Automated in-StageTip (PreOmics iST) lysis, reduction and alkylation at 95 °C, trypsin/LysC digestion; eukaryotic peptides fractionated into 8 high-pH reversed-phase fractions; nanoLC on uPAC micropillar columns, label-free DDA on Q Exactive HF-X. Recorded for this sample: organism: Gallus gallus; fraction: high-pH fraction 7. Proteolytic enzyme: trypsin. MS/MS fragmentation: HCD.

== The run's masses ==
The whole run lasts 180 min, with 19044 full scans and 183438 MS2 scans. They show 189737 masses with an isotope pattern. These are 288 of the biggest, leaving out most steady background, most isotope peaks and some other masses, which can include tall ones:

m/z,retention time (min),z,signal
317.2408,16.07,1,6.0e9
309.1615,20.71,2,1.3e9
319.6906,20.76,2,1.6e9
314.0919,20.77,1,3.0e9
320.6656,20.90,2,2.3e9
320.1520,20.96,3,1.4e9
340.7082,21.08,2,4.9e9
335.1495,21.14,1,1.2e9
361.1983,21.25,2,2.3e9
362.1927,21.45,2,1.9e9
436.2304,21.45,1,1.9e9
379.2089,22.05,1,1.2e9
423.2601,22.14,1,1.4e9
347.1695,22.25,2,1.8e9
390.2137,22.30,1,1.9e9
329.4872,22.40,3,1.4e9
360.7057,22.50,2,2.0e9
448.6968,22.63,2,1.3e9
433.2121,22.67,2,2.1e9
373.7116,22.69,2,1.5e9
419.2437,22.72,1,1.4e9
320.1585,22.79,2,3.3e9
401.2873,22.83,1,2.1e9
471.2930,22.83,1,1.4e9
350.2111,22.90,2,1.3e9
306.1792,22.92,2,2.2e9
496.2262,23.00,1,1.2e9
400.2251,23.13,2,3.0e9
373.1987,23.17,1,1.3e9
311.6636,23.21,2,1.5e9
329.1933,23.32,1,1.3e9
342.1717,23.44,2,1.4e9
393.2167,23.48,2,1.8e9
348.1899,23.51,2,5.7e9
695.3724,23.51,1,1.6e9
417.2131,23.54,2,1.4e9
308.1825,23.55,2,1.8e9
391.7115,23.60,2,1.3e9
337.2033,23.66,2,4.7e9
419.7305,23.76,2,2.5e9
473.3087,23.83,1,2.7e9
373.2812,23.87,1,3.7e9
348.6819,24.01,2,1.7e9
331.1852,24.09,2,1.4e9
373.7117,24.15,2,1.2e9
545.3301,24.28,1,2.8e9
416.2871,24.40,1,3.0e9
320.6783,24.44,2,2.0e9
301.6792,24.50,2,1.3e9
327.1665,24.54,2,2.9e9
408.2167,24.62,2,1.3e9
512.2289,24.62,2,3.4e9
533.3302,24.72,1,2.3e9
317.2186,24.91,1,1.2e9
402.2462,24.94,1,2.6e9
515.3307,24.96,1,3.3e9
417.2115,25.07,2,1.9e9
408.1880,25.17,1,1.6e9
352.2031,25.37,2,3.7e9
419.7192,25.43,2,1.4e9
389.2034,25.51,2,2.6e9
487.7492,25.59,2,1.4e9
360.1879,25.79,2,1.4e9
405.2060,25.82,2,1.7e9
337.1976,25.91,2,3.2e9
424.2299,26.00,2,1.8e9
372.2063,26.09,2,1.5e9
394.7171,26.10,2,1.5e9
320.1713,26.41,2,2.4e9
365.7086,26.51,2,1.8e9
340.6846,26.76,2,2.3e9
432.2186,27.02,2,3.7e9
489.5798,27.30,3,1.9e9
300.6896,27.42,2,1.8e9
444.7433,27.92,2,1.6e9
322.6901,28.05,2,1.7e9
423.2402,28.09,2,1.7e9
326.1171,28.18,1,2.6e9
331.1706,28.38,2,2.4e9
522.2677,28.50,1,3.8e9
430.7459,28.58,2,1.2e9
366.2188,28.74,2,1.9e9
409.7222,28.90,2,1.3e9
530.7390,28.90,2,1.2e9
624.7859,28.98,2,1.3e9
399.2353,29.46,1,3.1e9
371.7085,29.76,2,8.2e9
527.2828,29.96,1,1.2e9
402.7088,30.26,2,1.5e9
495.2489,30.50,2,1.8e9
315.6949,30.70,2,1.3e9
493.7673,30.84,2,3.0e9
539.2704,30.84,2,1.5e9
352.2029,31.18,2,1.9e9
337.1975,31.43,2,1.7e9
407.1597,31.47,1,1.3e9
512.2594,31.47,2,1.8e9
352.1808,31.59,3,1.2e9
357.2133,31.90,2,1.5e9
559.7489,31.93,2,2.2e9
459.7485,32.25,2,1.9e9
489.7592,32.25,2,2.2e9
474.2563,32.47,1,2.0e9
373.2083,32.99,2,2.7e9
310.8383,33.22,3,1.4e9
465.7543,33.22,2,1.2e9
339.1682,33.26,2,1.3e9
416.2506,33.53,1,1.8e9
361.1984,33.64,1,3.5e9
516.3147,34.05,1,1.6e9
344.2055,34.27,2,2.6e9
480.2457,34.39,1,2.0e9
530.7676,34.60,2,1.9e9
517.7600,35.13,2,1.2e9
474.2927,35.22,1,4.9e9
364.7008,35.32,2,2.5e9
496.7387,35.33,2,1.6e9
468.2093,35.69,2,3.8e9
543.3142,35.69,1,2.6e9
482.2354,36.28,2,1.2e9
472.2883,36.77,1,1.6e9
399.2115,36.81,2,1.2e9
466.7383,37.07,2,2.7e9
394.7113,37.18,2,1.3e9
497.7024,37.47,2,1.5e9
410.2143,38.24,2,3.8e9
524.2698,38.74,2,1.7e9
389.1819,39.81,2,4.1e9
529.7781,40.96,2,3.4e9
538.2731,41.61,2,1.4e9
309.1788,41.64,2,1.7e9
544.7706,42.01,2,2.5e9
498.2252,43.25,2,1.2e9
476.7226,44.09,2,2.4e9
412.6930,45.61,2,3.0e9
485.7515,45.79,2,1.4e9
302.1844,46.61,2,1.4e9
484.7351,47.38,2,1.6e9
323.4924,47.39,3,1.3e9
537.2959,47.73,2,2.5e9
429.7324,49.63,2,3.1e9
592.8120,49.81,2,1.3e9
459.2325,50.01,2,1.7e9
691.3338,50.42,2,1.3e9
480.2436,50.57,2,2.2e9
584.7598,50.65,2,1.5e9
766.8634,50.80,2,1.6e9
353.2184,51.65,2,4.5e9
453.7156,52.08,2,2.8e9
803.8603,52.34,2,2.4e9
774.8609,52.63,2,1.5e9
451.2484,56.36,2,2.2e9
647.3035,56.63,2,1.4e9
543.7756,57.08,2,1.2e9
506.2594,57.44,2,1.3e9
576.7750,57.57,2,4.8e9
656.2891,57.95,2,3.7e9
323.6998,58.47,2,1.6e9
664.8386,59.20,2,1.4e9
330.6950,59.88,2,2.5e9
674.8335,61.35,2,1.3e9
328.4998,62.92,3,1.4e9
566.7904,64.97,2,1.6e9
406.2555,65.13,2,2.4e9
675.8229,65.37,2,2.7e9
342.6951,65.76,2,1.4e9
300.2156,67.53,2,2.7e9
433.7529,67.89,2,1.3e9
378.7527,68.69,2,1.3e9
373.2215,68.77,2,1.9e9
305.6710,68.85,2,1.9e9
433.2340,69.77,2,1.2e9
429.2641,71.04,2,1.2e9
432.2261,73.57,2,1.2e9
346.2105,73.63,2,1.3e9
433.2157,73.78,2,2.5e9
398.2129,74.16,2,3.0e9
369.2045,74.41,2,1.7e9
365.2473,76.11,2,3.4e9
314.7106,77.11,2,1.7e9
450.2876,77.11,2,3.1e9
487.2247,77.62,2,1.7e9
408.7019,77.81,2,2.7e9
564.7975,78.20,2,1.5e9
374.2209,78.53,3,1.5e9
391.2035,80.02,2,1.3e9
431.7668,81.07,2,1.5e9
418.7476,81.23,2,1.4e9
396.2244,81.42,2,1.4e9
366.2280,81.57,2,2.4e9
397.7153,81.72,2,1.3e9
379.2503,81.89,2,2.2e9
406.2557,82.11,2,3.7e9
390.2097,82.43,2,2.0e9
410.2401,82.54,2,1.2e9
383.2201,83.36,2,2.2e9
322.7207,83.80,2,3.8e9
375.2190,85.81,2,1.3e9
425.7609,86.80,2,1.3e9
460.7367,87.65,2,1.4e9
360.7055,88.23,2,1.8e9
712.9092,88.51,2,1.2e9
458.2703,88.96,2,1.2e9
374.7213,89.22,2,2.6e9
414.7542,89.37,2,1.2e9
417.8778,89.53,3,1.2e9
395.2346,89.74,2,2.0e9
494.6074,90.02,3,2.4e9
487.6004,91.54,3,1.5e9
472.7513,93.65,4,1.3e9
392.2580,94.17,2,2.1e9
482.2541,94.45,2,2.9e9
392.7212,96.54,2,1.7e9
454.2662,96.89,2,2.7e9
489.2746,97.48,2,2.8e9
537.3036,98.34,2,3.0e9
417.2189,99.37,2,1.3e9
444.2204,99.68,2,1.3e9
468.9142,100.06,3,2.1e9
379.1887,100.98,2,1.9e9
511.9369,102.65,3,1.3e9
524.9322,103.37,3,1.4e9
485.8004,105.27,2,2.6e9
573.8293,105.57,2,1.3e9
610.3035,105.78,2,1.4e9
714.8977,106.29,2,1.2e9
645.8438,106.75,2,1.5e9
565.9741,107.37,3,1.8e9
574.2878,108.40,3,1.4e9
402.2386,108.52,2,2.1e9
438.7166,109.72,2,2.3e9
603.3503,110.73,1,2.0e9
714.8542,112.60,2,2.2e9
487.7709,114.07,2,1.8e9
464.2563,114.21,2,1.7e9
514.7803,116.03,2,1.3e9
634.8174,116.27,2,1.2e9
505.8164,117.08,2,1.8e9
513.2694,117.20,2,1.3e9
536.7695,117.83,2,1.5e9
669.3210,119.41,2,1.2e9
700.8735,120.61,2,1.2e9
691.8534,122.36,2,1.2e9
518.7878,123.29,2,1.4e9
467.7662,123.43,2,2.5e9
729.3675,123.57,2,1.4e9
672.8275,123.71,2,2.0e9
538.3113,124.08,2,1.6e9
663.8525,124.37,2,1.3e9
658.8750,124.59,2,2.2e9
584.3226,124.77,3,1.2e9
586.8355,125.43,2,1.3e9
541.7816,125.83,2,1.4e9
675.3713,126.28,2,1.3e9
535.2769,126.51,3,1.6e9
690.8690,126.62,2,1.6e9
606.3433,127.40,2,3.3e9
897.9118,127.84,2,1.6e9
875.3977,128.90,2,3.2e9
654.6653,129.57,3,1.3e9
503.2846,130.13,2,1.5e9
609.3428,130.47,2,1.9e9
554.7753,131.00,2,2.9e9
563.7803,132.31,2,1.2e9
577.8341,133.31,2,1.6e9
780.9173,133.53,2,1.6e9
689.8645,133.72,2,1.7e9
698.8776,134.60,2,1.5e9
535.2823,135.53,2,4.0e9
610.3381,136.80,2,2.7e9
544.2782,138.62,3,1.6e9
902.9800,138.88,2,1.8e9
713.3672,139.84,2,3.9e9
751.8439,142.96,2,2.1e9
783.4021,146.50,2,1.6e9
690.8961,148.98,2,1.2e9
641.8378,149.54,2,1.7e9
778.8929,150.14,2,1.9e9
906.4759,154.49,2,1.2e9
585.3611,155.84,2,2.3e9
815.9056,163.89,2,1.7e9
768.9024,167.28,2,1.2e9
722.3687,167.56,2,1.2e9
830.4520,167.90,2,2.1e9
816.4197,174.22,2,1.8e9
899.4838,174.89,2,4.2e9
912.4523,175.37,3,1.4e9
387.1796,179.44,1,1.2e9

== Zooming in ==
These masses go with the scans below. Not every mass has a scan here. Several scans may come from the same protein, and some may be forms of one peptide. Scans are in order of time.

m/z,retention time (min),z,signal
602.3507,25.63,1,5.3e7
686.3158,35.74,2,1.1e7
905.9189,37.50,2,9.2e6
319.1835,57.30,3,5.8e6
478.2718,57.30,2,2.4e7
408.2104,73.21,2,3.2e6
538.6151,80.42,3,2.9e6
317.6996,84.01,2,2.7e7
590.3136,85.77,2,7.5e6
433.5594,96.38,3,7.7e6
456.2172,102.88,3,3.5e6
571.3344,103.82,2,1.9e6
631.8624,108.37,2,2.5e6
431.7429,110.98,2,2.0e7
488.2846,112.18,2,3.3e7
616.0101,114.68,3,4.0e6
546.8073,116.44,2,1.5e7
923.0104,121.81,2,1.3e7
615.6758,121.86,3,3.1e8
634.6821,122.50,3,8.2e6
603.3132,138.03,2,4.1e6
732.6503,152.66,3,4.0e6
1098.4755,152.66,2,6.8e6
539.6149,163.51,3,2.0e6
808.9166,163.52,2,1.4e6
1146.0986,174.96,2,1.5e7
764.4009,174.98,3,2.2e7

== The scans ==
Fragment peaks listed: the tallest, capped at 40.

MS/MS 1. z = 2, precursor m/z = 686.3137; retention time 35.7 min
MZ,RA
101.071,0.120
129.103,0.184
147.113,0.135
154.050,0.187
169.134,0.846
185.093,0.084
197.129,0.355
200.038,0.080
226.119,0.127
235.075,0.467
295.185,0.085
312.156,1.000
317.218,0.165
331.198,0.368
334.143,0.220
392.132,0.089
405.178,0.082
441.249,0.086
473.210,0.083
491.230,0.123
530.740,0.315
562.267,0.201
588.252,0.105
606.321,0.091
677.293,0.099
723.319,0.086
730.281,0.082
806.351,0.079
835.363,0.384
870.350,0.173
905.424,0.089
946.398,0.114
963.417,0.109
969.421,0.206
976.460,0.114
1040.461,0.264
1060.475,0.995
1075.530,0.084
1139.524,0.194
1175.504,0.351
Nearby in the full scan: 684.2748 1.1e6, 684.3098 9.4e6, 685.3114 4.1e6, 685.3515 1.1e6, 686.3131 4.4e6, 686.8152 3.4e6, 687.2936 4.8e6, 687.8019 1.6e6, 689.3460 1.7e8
Peptide matches: {"PVDPQGTDAC[+57.0215]PSK": "almost certain, 99%"}
Protein: Mitochondrial ribonuclease P catalytic subunit (PRORP, A0A8V0XUJ9)
Explained peaks:
  147.113 y1 +K
  331.198 y3 +PS
  491.230 y4 +C[+57.0215]
  562.267 y5 +A
  677.293 y6 +D
  835.363 y8 +GT
  963.417 y9 +Q
  1060.475 y10 +P
  530.740 y10++
  1175.504 y11 +D
  588.252 y11++
  197.129 b2 +PV
  312.156 b3 +D
  129.103 y1-H2O
  946.398 y9-NH3
  169.134 a2
  185.093 int PS
  226.119 int PQ
  101.071 imm(Q)

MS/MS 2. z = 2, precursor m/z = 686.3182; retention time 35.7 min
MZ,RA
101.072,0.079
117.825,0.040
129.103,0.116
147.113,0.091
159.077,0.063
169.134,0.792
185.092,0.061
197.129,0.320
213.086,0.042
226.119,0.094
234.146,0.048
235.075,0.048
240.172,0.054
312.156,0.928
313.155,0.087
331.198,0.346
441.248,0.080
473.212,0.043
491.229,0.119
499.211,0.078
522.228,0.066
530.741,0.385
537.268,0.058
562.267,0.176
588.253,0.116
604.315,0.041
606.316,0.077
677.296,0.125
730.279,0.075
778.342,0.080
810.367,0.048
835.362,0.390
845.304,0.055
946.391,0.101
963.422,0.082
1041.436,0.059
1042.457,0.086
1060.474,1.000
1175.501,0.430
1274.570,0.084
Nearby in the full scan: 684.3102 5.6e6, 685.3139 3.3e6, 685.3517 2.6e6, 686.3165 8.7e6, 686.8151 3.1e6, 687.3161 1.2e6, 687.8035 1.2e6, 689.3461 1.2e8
The same precursor as scan 1 and at about the same time. The peaks in common include that scan's y5, y6, y8, y9, y10, y10++, y11 and y11++.
Peptide matches: {"PVDPQGTDAC[+57.0215]PSK": "highly likely, 90%"}
Protein: Mitochondrial ribonuclease P catalytic subunit (PRORP, A0A8V0XUJ9)
Explained peaks:
  147.113 y1 +K
  234.146 y2 +S
  331.198 y3 +P
  491.229 y4 +C[+57.0215]
  562.267 y5 +A
  677.296 y6 +D
  778.342 y7 +T
  835.362 y8 +G
  963.422 y9 +Q
  1060.474 y10 +P
  530.741 y10++
  1175.501 y11 +D
  588.253 y11++
  1274.570 y12 +V
  197.129 b2 +PV
  312.156 b3 +D
  537.268 b5 +PQ
  810.367 b8 +GTD
  1041.436 b10 +AC[+57.0215]
  129.103 y1-H2O
  946.391 y9-NH3
  1042.457 y10-H2O
  522.228 y10-NH3++
  169.134 a2
  159.077 int GT
  185.092 int PS
  213.086 int DP
  226.119 int PQ
  101.072 imm(Q)

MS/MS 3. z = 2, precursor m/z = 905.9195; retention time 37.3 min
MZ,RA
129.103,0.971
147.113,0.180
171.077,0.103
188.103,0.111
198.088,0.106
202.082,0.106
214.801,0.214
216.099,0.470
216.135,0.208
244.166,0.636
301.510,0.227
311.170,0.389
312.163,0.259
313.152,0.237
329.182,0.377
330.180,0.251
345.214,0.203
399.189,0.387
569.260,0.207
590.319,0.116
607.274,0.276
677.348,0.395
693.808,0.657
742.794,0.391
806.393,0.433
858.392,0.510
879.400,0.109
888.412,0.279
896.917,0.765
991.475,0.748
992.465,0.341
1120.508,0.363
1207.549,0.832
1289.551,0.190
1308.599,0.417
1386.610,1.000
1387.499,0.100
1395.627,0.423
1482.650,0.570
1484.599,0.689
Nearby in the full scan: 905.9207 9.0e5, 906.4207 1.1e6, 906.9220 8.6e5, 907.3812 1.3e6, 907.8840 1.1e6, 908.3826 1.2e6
Peptide matches: {"QSLSSTSEGQESSGTTPK": "almost certain, 99%"}
Protein: XPC complex subunit, DNA damage recognition and repair factor (XPC, A0A8V0ZPR3)
Explained peaks:
  147.113 y1 +K
  244.166 y2 +P
  345.214 y3 +T
  590.319 y6 +SGT
  677.348 y7 +S
  806.393 y8 +E
  991.475 y10 +GQ
  1120.508 y11 +E
  1207.549 y12 +S
  1308.599 y13 +T
  1395.627 y14 +S
  1482.650 y15 +S
  216.099 b2 +QS
  329.182 b3 +L
  129.103 y1-H2O
  198.088 b2-H2O
  311.170 b3-H2O
  399.189 b4-NH3
  188.103 a2
  896.917 p-H2O++

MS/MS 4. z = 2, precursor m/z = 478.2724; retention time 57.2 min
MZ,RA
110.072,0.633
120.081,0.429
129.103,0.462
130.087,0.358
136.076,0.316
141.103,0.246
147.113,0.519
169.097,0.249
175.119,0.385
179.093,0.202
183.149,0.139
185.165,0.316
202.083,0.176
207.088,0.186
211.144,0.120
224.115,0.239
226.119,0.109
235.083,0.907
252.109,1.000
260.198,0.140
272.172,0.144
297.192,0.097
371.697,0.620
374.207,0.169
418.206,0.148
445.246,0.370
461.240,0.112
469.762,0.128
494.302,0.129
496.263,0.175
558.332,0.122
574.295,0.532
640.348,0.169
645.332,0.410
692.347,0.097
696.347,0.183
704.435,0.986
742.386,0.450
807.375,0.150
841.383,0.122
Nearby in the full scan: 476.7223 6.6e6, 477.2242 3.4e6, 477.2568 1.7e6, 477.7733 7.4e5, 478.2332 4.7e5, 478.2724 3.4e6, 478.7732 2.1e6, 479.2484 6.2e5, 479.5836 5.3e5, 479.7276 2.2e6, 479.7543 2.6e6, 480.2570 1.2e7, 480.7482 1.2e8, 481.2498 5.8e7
Peptide matches: {"NHPLYALK": "almost certain, 98%"}
Protein: XPC complex subunit, DNA damage recognition and repair factor (XPC, A0A8V0ZPR3)
Explained peaks:
  147.113 y1 +K
  260.198 y2 +L
  494.302 y4 +YA
  704.435 y6 +PL
  252.109 b2 +NH
  696.347 b6
  129.103 y1-H2O
  130.087 y1-NH3
  235.083 b2-NH3
  224.115 a2
  469.762 p-NH3++
  183.149 int PL-CO
  211.144 int PL
  374.207 int PLY
  445.246 int PLYA
  558.332 int PLYAL
  110.072 imm(H)
  136.076 imm(Y)

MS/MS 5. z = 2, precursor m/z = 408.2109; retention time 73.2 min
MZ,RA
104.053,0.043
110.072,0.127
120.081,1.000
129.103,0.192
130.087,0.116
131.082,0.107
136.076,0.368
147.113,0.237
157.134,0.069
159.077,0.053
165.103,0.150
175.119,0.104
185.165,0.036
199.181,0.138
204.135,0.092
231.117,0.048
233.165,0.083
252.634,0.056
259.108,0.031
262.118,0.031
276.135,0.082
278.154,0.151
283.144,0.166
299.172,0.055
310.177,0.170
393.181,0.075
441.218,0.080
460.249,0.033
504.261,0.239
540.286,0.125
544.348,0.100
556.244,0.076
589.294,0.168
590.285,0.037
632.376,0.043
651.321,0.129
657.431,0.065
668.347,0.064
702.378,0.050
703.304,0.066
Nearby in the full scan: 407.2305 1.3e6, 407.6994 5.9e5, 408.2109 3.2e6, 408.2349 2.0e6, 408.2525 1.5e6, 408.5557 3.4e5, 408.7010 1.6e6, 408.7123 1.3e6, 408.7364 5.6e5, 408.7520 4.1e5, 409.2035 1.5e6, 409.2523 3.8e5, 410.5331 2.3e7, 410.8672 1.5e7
Peptide matches: {"FGAVMYK": "highly likely, 90%"}
Protein: Retrovirus-related Pol polyprotein from transposon TNT 1-94 (POLX_541, A0A438FF85, Vitis vinifera)
Explained peaks:
  147.113 y1 +K
  310.177 y2 +Y
  441.218 y3 +M
  540.286 y4 +V
  668.347 y6 +GA
  276.135 b3 +FGA
  129.103 y1-H2O
  130.087 y1-NH3
  651.321 y6-NH3
  231.117 int VM
  104.053 imm(M)
  120.081 imm(F)
  136.076 imm(Y)

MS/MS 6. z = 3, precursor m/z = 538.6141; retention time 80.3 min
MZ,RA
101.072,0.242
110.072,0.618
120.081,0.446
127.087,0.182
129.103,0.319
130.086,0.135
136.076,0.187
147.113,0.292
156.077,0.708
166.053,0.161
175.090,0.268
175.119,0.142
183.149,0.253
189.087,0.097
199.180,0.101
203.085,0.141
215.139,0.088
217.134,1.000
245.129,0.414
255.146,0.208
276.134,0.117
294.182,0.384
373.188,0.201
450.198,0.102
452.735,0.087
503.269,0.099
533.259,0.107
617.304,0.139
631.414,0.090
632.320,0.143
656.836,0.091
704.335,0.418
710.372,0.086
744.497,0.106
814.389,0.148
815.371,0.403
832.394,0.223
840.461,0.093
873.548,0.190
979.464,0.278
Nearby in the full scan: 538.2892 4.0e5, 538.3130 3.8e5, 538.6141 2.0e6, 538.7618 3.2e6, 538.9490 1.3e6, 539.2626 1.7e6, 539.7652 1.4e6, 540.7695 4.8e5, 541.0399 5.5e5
Peptide matches: {"TSIHSLHQTISDFK": "highly likely, 90%"}
Protein: phenylalanine--tRNA ligase (FDXACB1, A0A8V0ZWR6)
Explained peaks:
  147.113 y1 +K
  294.182 y2 +F
  710.372 y6
  656.836 y11++
  189.087 b2 +TS
  452.735 b8++
  129.103 y1-H2O
  130.086 y1-NH3
  101.072 imm(Q)
  110.072 imm(H)
  120.081 imm(F)

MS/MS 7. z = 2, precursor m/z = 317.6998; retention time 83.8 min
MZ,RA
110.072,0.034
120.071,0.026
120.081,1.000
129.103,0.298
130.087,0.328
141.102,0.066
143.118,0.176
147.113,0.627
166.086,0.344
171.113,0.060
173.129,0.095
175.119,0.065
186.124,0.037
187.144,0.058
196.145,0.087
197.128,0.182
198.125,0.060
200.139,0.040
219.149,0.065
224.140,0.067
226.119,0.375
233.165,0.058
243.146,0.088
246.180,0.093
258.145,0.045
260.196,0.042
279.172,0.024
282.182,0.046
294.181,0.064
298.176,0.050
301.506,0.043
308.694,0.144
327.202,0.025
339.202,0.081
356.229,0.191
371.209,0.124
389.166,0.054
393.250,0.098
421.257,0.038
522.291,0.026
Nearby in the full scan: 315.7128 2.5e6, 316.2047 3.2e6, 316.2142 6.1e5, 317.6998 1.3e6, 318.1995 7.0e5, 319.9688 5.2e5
Peptide matches: no confident match

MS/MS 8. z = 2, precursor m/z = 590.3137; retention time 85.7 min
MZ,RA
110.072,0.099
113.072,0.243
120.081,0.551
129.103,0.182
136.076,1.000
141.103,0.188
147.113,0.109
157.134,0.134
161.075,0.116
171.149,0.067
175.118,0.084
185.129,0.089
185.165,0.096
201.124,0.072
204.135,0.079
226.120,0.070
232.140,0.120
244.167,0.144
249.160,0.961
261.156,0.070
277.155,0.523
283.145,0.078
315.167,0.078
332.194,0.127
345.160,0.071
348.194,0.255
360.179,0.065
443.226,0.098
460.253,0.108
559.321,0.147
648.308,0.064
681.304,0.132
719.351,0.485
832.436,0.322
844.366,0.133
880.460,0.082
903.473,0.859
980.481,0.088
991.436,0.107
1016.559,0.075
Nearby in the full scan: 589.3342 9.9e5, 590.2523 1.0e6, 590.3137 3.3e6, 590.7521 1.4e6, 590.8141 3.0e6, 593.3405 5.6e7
Peptide matches: {"YLALC[+57.0215]VQQGK": "almost certain, 99%"}
Protein: Mitochondrial ribonuclease P catalytic subunit (PRORP, A0A8V0XUJ9)
Explained peaks:
  147.113 y1 +K
  204.135 y2 +G
  332.194 y3 +Q
  460.253 y4 +Q
  559.321 y5 +V
  719.351 y6 +C[+57.0215]
  360.179 y6++
  832.436 y7 +L
  903.473 y8 +A
  1016.559 y9 +L
  277.155 b2 +YL
  348.194 b3 +A
  129.103 y1-H2O
  315.167 y3-NH3
  443.226 y4-NH3
  249.160 a2
  157.134 int LA-CO
  185.129 int LA
  345.160 int ALC[+57.0215]
  136.076 imm(Y)

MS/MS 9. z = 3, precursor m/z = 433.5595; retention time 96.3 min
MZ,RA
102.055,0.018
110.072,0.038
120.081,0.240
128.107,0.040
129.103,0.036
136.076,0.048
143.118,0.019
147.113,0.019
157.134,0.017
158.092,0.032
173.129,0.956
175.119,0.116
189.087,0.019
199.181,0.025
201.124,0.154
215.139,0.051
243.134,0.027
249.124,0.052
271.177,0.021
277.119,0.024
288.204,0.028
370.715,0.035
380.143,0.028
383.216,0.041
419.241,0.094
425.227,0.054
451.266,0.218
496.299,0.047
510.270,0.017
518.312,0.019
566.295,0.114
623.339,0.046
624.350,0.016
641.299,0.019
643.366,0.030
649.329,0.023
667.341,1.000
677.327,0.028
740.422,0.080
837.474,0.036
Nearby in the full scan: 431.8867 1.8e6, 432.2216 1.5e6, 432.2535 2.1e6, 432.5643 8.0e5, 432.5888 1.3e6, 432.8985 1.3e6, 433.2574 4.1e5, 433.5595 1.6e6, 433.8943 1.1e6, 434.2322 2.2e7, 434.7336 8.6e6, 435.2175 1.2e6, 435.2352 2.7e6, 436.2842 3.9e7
Peptide matches: {"FENAPPFLAHR": "almost certain, 99%"}
Protein: Zinc finger protein CKR1 (P30373)
Explained peaks:
  175.119 y1 +R
  383.216 y3 +AH
  496.299 y4 +L
  643.366 y5 +F
  740.422 y6 +P
  370.715 y6++
  837.474 y7 +P
  419.241 y7++
  277.119 b2 +FE
  158.092 y1-NH3
  249.124 a2
  102.055 imm(E)
  110.072 imm(H)
  120.081 imm(F)

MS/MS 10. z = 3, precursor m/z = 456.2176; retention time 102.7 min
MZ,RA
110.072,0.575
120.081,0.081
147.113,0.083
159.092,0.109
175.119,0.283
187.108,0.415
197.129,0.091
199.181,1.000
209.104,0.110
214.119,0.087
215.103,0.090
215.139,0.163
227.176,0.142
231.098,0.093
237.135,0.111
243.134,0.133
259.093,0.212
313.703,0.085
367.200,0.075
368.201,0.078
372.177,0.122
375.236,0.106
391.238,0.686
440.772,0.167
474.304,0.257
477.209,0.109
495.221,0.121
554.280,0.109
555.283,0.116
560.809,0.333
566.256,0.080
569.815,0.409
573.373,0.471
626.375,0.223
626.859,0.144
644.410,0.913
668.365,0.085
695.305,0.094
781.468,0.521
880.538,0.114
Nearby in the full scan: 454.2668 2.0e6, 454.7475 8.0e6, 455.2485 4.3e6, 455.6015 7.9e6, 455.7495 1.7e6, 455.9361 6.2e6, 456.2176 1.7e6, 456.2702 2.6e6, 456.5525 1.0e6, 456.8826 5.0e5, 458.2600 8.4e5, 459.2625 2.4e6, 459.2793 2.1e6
Peptide matches: {"DVVNMLMHHDR": "highly likely, 90%"}
Protein: Alpha-1,4 glucan phosphorylase (RCJMB04_2f16, Q5ZME4)
Explained peaks:
  175.119 y1 +R
  695.305 y5
  215.103 b2 +DV
  187.108 a2
  110.072 imm(H)
Likely interfering peptide: LIEEVHAVVTVR [z=3] - b2 227.176, y3 375.236, y4 474.304, y5 573.373, y6 644.410, y7 781.468, y8 880.538

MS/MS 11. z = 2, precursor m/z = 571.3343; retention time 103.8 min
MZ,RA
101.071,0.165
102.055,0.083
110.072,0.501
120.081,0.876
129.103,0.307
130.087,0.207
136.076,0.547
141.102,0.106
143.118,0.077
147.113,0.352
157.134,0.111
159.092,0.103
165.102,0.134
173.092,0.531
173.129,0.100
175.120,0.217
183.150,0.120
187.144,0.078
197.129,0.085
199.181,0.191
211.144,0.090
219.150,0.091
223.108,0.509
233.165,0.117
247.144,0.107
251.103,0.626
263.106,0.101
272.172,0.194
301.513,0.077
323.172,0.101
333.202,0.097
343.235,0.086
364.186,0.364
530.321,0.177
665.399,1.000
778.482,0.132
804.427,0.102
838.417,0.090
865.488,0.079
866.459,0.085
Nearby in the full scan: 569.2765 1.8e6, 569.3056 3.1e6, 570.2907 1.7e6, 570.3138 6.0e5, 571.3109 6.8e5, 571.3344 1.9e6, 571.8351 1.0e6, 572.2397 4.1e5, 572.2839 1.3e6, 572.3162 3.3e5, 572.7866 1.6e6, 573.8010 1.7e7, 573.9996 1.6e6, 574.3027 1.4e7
Peptide matches: {"SYLLPPQPVK": "almost certain, 99%"}
Protein: Calcipressin-3 (RCAN3, Q5ZJV6)
Explained peaks:
  147.113 y1 +K
  343.235 y3 +PV
  665.399 y6 +PPQ
  333.202 y6++
  778.482 y7 +L
  251.103 b2 +SY
  364.186 b3 +L
  129.103 y1-H2O
  130.087 y1-NH3
  223.108 a2
  183.150 int LP-CO
  197.129 int PV
  211.144 int LP
  323.172 int PPQ
  101.071 imm(Q)
  136.076 imm(Y)

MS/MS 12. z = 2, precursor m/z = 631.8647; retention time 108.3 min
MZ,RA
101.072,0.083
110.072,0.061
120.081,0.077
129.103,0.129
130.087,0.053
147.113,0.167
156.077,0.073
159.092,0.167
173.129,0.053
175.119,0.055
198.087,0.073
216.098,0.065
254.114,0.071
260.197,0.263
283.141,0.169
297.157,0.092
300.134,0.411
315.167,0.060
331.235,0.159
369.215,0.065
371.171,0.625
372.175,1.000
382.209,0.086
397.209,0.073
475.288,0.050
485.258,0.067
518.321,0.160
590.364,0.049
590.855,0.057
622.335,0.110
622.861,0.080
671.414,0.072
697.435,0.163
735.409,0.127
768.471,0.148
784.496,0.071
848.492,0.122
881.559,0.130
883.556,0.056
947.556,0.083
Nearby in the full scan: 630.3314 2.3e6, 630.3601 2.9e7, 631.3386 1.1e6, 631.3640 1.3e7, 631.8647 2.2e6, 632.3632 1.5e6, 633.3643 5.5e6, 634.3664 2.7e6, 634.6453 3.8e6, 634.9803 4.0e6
Peptide matches: no reliable match

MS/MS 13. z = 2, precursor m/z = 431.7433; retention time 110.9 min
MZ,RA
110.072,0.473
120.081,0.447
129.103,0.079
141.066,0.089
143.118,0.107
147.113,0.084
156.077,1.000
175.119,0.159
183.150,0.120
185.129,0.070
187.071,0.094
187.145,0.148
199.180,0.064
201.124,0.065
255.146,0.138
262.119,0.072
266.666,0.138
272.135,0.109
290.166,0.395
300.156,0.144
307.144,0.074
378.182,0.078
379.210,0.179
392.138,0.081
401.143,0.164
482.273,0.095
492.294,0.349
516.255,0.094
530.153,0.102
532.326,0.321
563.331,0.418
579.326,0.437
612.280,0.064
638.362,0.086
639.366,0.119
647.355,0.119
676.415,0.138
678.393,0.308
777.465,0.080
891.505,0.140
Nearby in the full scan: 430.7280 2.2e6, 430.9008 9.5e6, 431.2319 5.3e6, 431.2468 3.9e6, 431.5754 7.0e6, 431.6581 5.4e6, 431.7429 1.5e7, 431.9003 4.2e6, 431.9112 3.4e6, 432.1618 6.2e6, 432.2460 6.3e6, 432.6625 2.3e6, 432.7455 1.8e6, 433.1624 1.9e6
Peptide matches: {"ADLALFGR": "almost certain, 99%"}
Protein: XPC complex subunit, DNA damage recognition and repair factor (XPC, A0A8V0ZPR3)
Explained peaks:
  175.119 y1 +R
  379.210 y3 +FG
  492.294 y4 +L
  563.331 y5 +A
  676.415 y6 +L
  187.071 b2 +AD
  300.156 b3 +L
  120.081 imm(F)

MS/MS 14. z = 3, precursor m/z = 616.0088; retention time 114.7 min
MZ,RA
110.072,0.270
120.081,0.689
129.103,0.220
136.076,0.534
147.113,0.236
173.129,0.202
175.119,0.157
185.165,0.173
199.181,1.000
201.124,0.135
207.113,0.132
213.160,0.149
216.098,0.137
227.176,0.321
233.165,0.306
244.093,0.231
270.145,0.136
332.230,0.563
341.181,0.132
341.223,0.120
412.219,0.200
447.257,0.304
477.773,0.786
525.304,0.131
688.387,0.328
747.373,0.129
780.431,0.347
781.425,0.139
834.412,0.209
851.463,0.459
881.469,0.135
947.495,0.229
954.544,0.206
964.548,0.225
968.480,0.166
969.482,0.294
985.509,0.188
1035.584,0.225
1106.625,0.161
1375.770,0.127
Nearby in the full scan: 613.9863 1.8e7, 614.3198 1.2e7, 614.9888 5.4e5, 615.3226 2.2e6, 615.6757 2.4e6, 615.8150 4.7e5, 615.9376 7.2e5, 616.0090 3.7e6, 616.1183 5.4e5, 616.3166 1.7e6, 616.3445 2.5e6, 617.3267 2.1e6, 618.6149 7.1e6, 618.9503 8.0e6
Peptide matches: {"IINEPTAAAIAYGLDKGK as its M+1 isotope": "almost certain, 99%"}
Protein: Heat shock cognate 71 kDa protein (hsp70.3, Q6PH56, Danio rerio)
Explained peaks:
  147.113 y1 +K
  332.230 y3 +KG
  447.257 y4 +D
  780.431 y7 +YGL
  851.463 y8 +A
  964.548 y9 +I
  1035.584 y10 +A
  1106.625 y11 +A
  1375.770 y14 +PTA
  688.387 y14++
  227.176 b2 +II
  341.223 b3 +N
  881.469 b9
  129.103 y1-H2O
  199.181 a2
  216.098 int NE-CO
  244.093 int NE
  270.145 int PTA
  341.181 int PTAA
  412.219 int PTAAA
  525.304 int PTAAAI
  136.076 imm(Y)

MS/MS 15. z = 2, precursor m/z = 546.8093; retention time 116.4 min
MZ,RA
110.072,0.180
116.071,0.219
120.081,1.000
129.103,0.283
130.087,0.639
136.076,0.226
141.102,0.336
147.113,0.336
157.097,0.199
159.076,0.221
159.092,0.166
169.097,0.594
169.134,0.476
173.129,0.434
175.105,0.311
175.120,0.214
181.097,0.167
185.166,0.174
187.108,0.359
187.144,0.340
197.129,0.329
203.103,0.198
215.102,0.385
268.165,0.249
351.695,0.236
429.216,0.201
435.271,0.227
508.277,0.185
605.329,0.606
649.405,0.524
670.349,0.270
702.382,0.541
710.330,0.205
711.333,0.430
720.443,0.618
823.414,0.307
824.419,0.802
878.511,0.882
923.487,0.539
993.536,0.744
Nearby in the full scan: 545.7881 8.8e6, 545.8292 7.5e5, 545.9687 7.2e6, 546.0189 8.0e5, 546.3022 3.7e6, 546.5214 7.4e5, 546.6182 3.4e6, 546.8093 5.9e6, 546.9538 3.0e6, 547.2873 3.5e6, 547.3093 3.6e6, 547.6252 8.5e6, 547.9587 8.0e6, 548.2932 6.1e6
Peptide matches: {"VDGTATLFLR": "highly likely, 85%", "something else": "less likely, 15%"}
Protein: Integrin subunit alpha 3 (ITGA3, A0A8V1A4I5)
Explained peaks:
  175.120 y1 +R
  435.271 y3 +FL
  649.405 y5 +TL
  720.443 y6 +A
  878.511 y8 +GT
  993.536 y9 +D
  215.102 b2 +VD
  187.108 a2
  120.081 imm(F)

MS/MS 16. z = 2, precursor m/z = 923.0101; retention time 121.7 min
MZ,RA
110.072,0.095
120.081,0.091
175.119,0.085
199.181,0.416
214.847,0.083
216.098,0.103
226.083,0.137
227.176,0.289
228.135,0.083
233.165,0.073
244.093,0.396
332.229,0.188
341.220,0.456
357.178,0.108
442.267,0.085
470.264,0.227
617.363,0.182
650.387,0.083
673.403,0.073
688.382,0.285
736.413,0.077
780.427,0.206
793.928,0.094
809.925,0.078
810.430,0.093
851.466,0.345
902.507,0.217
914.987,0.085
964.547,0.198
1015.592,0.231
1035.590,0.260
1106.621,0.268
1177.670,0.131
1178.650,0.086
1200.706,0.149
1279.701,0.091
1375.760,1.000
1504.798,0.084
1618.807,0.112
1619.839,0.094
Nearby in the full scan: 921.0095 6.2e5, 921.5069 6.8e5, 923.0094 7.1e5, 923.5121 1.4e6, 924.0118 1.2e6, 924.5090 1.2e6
Peptide matches: {"IINEPTAAAIAYGLDKGK": "almost certain, 99%"}
Protein: Heat shock cognate 71 kDa protein (hsp70.3, Q6PH56, Danio rerio)
Explained peaks:
  332.229 y3 +KGK
  617.363 y6 +GLD
  780.427 y7 +Y
  851.466 y8 +A
  964.547 y9 +I
  1035.590 y10 +A
  1106.621 y11 +A
  1177.670 y12 +A
  1375.760 y14 +PT
  688.382 y14++
  1504.798 y15 +E
  809.925 y16++ +N
  227.176 b2 +II
  341.220 b3 +N
  470.264 b4 +E
  810.430 b8
  199.181 a2
  442.267 a4
  216.098 int NE-CO
  226.083 int NE-H2O
  228.135 int IN
  244.093 int NE
  357.178 int INE

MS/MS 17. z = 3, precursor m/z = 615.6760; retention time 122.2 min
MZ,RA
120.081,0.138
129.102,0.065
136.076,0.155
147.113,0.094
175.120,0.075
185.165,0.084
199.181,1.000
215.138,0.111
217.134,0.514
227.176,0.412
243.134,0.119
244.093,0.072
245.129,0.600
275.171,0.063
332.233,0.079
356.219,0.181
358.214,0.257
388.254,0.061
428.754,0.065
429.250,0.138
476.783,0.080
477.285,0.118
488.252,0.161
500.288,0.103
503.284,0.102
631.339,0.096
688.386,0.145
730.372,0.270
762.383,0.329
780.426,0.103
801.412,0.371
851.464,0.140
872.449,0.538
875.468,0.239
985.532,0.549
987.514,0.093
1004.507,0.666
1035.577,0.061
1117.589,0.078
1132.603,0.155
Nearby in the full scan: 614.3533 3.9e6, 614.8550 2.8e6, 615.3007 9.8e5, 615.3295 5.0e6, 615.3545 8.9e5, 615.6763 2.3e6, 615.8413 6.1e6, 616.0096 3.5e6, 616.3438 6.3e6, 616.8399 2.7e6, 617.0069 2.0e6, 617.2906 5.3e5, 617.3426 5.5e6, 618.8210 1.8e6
Same neutral mass as scan 16, in a different charge state and at about the same time. The peaks in common include scan 16's b2, y3, y7, y8, y10 and y14++.
Peptide matches: {"IINEPTAAAIAYGLDKGK": "highly likely, 90%"}
Protein: Heat shock cognate 71 kDa protein (hsp70.3, Q6PH56, Danio rerio)
Explained peaks:
  147.113 y1 +K
  332.233 y3 +KG
  780.426 y7
  851.464 y8 +A
  1035.577 y10 +AI
  688.386 y14++
  227.176 b2 +II
  129.102 y1-H2O
  429.250 y4-H2O
  631.339 y13-NH3++
  801.412 y16-NH3++
  199.181 a2
  136.076 imm(Y)

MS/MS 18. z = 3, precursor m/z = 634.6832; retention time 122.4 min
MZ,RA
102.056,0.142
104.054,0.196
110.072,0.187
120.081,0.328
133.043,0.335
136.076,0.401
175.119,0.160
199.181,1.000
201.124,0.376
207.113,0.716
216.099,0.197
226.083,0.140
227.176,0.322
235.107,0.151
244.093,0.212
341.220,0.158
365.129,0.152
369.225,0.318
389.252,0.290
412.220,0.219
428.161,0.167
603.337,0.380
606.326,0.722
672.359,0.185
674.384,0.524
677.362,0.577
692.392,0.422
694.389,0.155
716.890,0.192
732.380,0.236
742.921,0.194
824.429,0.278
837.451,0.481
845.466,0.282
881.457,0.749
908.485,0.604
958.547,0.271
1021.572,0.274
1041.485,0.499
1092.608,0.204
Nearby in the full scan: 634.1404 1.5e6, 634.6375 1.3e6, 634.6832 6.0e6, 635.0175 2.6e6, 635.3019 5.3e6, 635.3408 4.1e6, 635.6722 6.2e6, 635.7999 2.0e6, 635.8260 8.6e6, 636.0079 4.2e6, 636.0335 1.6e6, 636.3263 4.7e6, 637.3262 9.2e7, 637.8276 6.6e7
Compared with scan 17, this peptide measures about 57.02 Da heavier. Recurring here: that scan's b2. Moved by the same mass, divided by the ion's charge: that scan's y3 to 389.252, y7 to 837.451, y8 to 908.485, y10 to 1092.608, y14++ to 716.890.
Peptide matches: {"IINEPTAAAIAYGLDK[+57.0215]GK": "about even, 60%", "IINEPTAAAIAYGLDKGK[+57.0215]": "less likely, 10%", "something else": "less likely, 30%"}
Too few site-determining ions to place the modification firmly.
Protein: Heat shock cognate 71 kDa protein (hsp70.3, Q6PH56, Danio rerio), if the peptide is right
Explained peaks, assuming the first:
  389.252 y3 +K[+57.0215]GK
  674.384 y6 +GLD
  837.451 y7 +Y
  908.485 y8 +A
  1021.572 y9 +I
  1092.608 y10 +A
  716.890 y14++
  227.176 b2 +II
  341.220 b3 +N
  199.181 a2
  412.220 int PTAAA
  102.056 imm(E)
  136.076 imm(Y)

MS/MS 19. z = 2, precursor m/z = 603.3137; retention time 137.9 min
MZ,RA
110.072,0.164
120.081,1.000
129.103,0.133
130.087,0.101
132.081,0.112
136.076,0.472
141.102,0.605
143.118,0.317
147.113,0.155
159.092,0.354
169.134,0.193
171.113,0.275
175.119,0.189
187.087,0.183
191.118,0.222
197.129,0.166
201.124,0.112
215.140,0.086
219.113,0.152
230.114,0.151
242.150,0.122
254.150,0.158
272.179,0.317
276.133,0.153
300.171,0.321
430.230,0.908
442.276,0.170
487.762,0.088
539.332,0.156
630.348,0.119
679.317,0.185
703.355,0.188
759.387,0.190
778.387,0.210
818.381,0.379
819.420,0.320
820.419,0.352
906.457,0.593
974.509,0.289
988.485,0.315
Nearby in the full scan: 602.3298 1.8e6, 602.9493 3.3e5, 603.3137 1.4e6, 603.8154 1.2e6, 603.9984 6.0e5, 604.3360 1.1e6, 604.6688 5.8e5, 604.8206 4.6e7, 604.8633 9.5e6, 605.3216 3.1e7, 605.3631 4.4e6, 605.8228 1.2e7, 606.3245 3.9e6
Peptide matches: {"LWFESIPGEK": "highly likely, 95%"}
Protein: Mitochondrial ribonuclease P catalytic subunit (PRORP, A0A8V0XUJ9)
Explained peaks:
  147.113 y1 +K
  430.230 y4 +PGE
  630.348 y6 +SI
  759.387 y7 +E
  906.457 y8 +F
  300.171 b2 +LW
  129.103 y1-H2O
  130.087 y1-NH3
  272.179 a2
  120.081 imm(F)
  159.092 imm(W)

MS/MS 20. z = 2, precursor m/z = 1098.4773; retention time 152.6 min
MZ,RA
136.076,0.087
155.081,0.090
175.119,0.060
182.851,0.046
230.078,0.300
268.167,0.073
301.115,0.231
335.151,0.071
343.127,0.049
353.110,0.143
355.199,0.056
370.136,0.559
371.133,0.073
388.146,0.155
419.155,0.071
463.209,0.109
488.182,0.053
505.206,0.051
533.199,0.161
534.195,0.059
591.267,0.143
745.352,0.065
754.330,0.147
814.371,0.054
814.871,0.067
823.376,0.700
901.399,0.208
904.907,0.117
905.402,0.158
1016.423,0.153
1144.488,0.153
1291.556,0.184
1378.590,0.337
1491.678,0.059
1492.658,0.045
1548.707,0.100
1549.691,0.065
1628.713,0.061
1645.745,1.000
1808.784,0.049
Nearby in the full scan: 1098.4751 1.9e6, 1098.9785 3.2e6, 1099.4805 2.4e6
Peptide matches: {"DNASYPGLSFQDFYQQC[+57.0215]R": "almost certain, 99%"}
Protein: Origin recognition complex subunit 2 (ORC2, A0A8V1A2E8)
Explained peaks:
  175.119 y1 +R
  335.151 y2 +C[+57.0215]
  463.209 y3 +Q
  591.267 y4 +Q
  754.330 y5 +Y
  901.399 y6 +F
  1016.423 y7 +D
  1144.488 y8 +Q
  1291.556 y9 +F
  1378.590 y10 +S
  1491.678 y11 +L
  1645.745 y13 +PG
  823.376 y13++
  904.907 y14++ +Y
  230.078 b2 +DN
  301.115 b3 +A
  388.146 b4 +S
  905.402 b9
  1628.713 y13-NH3
  814.371 y13-H2O++
  814.871 y13-NH3++
  370.136 b4-H2O
  533.199 b5-H2O
  155.081 int PG
  268.167 int PGL
  355.199 int PGLS
  136.076 imm(Y)

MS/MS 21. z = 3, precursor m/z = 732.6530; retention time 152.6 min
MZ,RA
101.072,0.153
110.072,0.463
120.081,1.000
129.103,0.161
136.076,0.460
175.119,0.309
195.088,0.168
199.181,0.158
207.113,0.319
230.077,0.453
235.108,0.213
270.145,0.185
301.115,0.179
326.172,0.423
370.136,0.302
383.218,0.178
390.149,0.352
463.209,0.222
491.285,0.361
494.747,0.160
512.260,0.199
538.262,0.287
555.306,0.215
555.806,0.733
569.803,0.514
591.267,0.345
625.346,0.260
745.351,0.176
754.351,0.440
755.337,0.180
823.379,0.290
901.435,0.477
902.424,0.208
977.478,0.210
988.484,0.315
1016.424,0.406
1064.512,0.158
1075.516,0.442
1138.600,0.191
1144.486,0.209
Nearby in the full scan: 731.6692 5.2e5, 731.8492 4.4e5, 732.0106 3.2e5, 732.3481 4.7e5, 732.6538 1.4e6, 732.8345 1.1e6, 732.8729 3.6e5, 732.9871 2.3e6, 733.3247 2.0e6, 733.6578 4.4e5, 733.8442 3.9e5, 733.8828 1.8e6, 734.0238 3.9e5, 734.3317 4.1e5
Same neutral mass as scan 20, at another charge and at about the same time. Recurring here: scan 20's b2, b3, y1, y3, y4, y7, y8 and y13++.
Peptide matches: {"DNASYPGLSFQDFYQQC[+57.0215]R": "highly likely, 90%"}
Protein: Origin recognition complex subunit 2 (ORC2, A0A8V1A2E8)
Explained peaks:
  175.119 y1 +R
  463.209 y3 +QC[+57.0215]
  591.267 y4 +Q
  1016.424 y7 +DFY
  1144.486 y8 +Q
  823.379 y13++
  230.077 b2 +DN
  301.115 b3 +A
  370.136 b4-H2O
  101.072 imm(Q)
  120.081 imm(F)
  136.076 imm(Y)

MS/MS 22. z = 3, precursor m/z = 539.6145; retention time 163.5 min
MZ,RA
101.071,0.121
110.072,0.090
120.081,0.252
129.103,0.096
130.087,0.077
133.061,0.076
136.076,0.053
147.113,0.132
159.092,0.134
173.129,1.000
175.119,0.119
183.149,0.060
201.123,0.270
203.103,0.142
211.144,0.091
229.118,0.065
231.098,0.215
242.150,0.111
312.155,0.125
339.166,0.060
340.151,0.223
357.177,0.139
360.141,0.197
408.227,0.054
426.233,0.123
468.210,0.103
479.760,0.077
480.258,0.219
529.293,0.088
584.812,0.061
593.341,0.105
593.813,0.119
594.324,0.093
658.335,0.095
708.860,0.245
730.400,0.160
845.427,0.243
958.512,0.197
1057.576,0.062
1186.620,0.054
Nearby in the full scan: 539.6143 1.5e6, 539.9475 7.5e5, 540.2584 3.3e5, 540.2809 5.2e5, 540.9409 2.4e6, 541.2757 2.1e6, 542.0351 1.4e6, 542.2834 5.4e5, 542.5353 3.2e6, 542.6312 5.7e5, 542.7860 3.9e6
Peptide matches: {"SITEEVLDHIGTFR": "almost certain, 99%"}
Protein: Origin recognition complex subunit 2 (ORC2, A0A8V1A2E8)
Explained peaks:
  175.119 y1 +R
  480.258 y4 +GTF
  593.341 y5 +I
  730.400 y6 +H
  845.427 y7 +D
  958.512 y8 +L
  479.760 y8++
  1057.576 y9 +V
  529.293 y9++
  1186.620 y10 +E
  593.813 y10++
  658.335 y11++ +E
  708.860 y12++ +T
  201.123 b2 +SI
  584.812 y10-H2O++
  173.129 a2
  203.103 int TE-CO
  229.118 int EV
  231.098 int TE
  360.141 int TEE
  110.072 imm(H)
  120.081 imm(F)

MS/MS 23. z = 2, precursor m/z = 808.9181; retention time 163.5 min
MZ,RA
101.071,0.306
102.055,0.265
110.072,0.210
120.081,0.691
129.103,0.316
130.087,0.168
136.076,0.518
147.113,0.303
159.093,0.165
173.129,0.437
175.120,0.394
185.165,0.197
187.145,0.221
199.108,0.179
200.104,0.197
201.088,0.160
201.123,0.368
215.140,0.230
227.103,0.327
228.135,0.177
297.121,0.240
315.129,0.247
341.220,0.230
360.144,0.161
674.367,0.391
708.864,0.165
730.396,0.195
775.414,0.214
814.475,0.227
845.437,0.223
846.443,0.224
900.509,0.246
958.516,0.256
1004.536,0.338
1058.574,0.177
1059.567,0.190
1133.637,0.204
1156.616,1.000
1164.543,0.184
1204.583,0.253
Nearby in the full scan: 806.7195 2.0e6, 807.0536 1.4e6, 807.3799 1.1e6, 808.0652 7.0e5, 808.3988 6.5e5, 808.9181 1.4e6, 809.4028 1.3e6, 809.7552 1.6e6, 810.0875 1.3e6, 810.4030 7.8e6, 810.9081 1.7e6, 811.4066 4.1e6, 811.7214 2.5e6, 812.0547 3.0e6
The same neutral mass as scan 22, at another charge and at about the same time. The peaks in common include scan 22's b2, y1, y6, y7, y8 and y12++.
Peptide matches: {"SITEEVLDHIGTFR": "more likely than not, 70%", "something else": "less likely, 30%"}
Protein: Origin recognition complex subunit 2 (ORC2, A0A8V1A2E8), if the peptide is right
Explained peaks:
  175.120 y1 +R
  730.396 y6
  845.437 y7 +D
  958.516 y8 +L
  708.864 y12++
  201.123 b2 +SI
  173.129 a2
  360.144 int TEE
  102.055 imm(E)
  110.072 imm(H)
  120.081 imm(F)
  846.443 y7 iso1

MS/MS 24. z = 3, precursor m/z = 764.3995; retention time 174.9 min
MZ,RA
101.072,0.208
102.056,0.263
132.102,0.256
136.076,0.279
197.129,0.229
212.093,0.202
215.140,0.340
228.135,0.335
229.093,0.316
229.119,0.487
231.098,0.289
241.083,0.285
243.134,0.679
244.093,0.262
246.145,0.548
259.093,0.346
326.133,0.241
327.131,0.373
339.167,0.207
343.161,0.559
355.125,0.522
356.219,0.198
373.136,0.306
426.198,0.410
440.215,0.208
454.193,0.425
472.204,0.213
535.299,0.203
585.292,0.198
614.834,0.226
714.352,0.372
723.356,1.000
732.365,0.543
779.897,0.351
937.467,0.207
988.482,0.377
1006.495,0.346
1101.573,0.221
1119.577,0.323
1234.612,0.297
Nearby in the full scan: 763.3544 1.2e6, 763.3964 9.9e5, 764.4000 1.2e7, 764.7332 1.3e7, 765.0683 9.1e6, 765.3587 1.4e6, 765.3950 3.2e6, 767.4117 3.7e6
Peptide matches: {"EENVGIHQVLDQTLLELNNL": "highly likely, 90%"}
Protein: Tropomyosin 2 (TPM2, A0A8V0Y7H5)
Explained peaks:
  132.102 y1 +L
  246.145 y2 +N
  259.093 b2 +EE
  373.136 b3 +N
  472.204 b4 +V
  1006.495 b9
  1119.577 b10 +L
  1234.612 b11 +D
  732.365 b13++ +QT
  228.135 y2-H2O
  229.119 y2-NH3
  343.161 y3-NH3
  585.292 y5-NH3
  241.083 b2-H2O
  355.125 b3-H2O
  454.193 b4-H2O
  988.482 b9-H2O
  1101.573 b10-H2O
  723.356 b13-H2O++
  779.897 b14-H2O++
  102.056 a1
  231.098 a2
  197.129 int TL-H2O
  215.140 int TL
  229.093 int NN
  243.134 int LE
  244.093 int EN
  356.219 int LLE
  101.072 imm(Q)

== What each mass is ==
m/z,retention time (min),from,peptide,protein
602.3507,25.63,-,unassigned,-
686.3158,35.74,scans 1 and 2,PVDPQGTDAC[+57.0215]PSK,PRORP
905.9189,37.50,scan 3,QSLSSTSEGQESSGTTPK,XPC
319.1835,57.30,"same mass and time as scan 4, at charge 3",NHPLYALK,XPC
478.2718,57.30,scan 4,NHPLYALK,XPC
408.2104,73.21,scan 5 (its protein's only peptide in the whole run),FGAVMYK,Retrovirus-related Pol polyprotein from transposon TNT 1-94 (A0A438FF85) (rests on one peptide)
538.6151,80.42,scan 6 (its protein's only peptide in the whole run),TSIHSLHQTISDFK,FDXACB1 (rests on one peptide)
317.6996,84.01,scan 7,unassigned,-
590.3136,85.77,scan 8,YLALC[+57.0215]VQQGK,PRORP
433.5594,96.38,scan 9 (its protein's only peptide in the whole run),FENAPPFLAHR,Zinc finger protein CKR1 (P30373) (rests on one peptide)
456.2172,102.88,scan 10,DVVNMLMHHDR,"Alpha-1,4 glucan phosphorylase (Q5ZME4)"
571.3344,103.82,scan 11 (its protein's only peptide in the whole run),SYLLPPQPVK,RCAN3 (rests on one peptide)
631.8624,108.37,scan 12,unassigned,-
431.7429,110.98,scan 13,ADLALFGR,XPC
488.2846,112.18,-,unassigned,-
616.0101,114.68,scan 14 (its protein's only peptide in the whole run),IINEPTAAAIAYGLDKGK as its M+1 isotope,hsp70.3 (rests on one peptide)
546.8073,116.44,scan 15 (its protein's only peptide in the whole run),VDGTATLFLR,ITGA3 (rests on one peptide)
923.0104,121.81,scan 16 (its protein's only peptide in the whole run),IINEPTAAAIAYGLDKGK,hsp70.3 (rests on one peptide)
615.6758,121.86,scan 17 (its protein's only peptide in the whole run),IINEPTAAAIAYGLDKGK,hsp70.3 (rests on one peptide)
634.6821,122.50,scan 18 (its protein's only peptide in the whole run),IINEPTAAAIAYGLDK[+57.0215]GK (uncertain),"hsp70.3, if the peptide is right (rests on one peptide)"
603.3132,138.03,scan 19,LWFESIPGEK,PRORP
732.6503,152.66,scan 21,DNASYPGLSFQDFYQQC[+57.0215]R,ORC2
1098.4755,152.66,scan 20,DNASYPGLSFQDFYQQC[+57.0215]R,ORC2
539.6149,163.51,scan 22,SITEEVLDHIGTFR,ORC2
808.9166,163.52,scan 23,SITEEVLDHIGTFR (uncertain),"ORC2, if the peptide is right"
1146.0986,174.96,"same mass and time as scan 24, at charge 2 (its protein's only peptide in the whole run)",EENVGIHQVLDQTLLELNNL,TPM2 (rests on one peptide)
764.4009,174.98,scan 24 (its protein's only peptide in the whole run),EENVGIHQVLDQTLLELNNL,TPM2 (rests on one peptide)

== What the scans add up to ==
- Scans 1, 2, 8 and 19: 3 peptides of Mitochondrial ribonuclease P catalytic subunit (PRORP, A0A8V0XUJ9). These scans cover residues 58-70, 186-195 and 330-339 of its 564 residues.
- Scans 3, 4 and 13: 3 peptides of XPC complex subunit, DNA damage recognition and repair factor (XPC, A0A8V0ZPR3). These scans cover residues 345-362, 659-666 and 744-751 of its 952 residues.
- Scans 20, 21 and 22: 2 peptides of Origin recognition complex subunit 2 (ORC2, A0A8V1A2E8). These scans cover residues 360-373 and 510-527 of its 583 residues. Scan 23 may belong here too.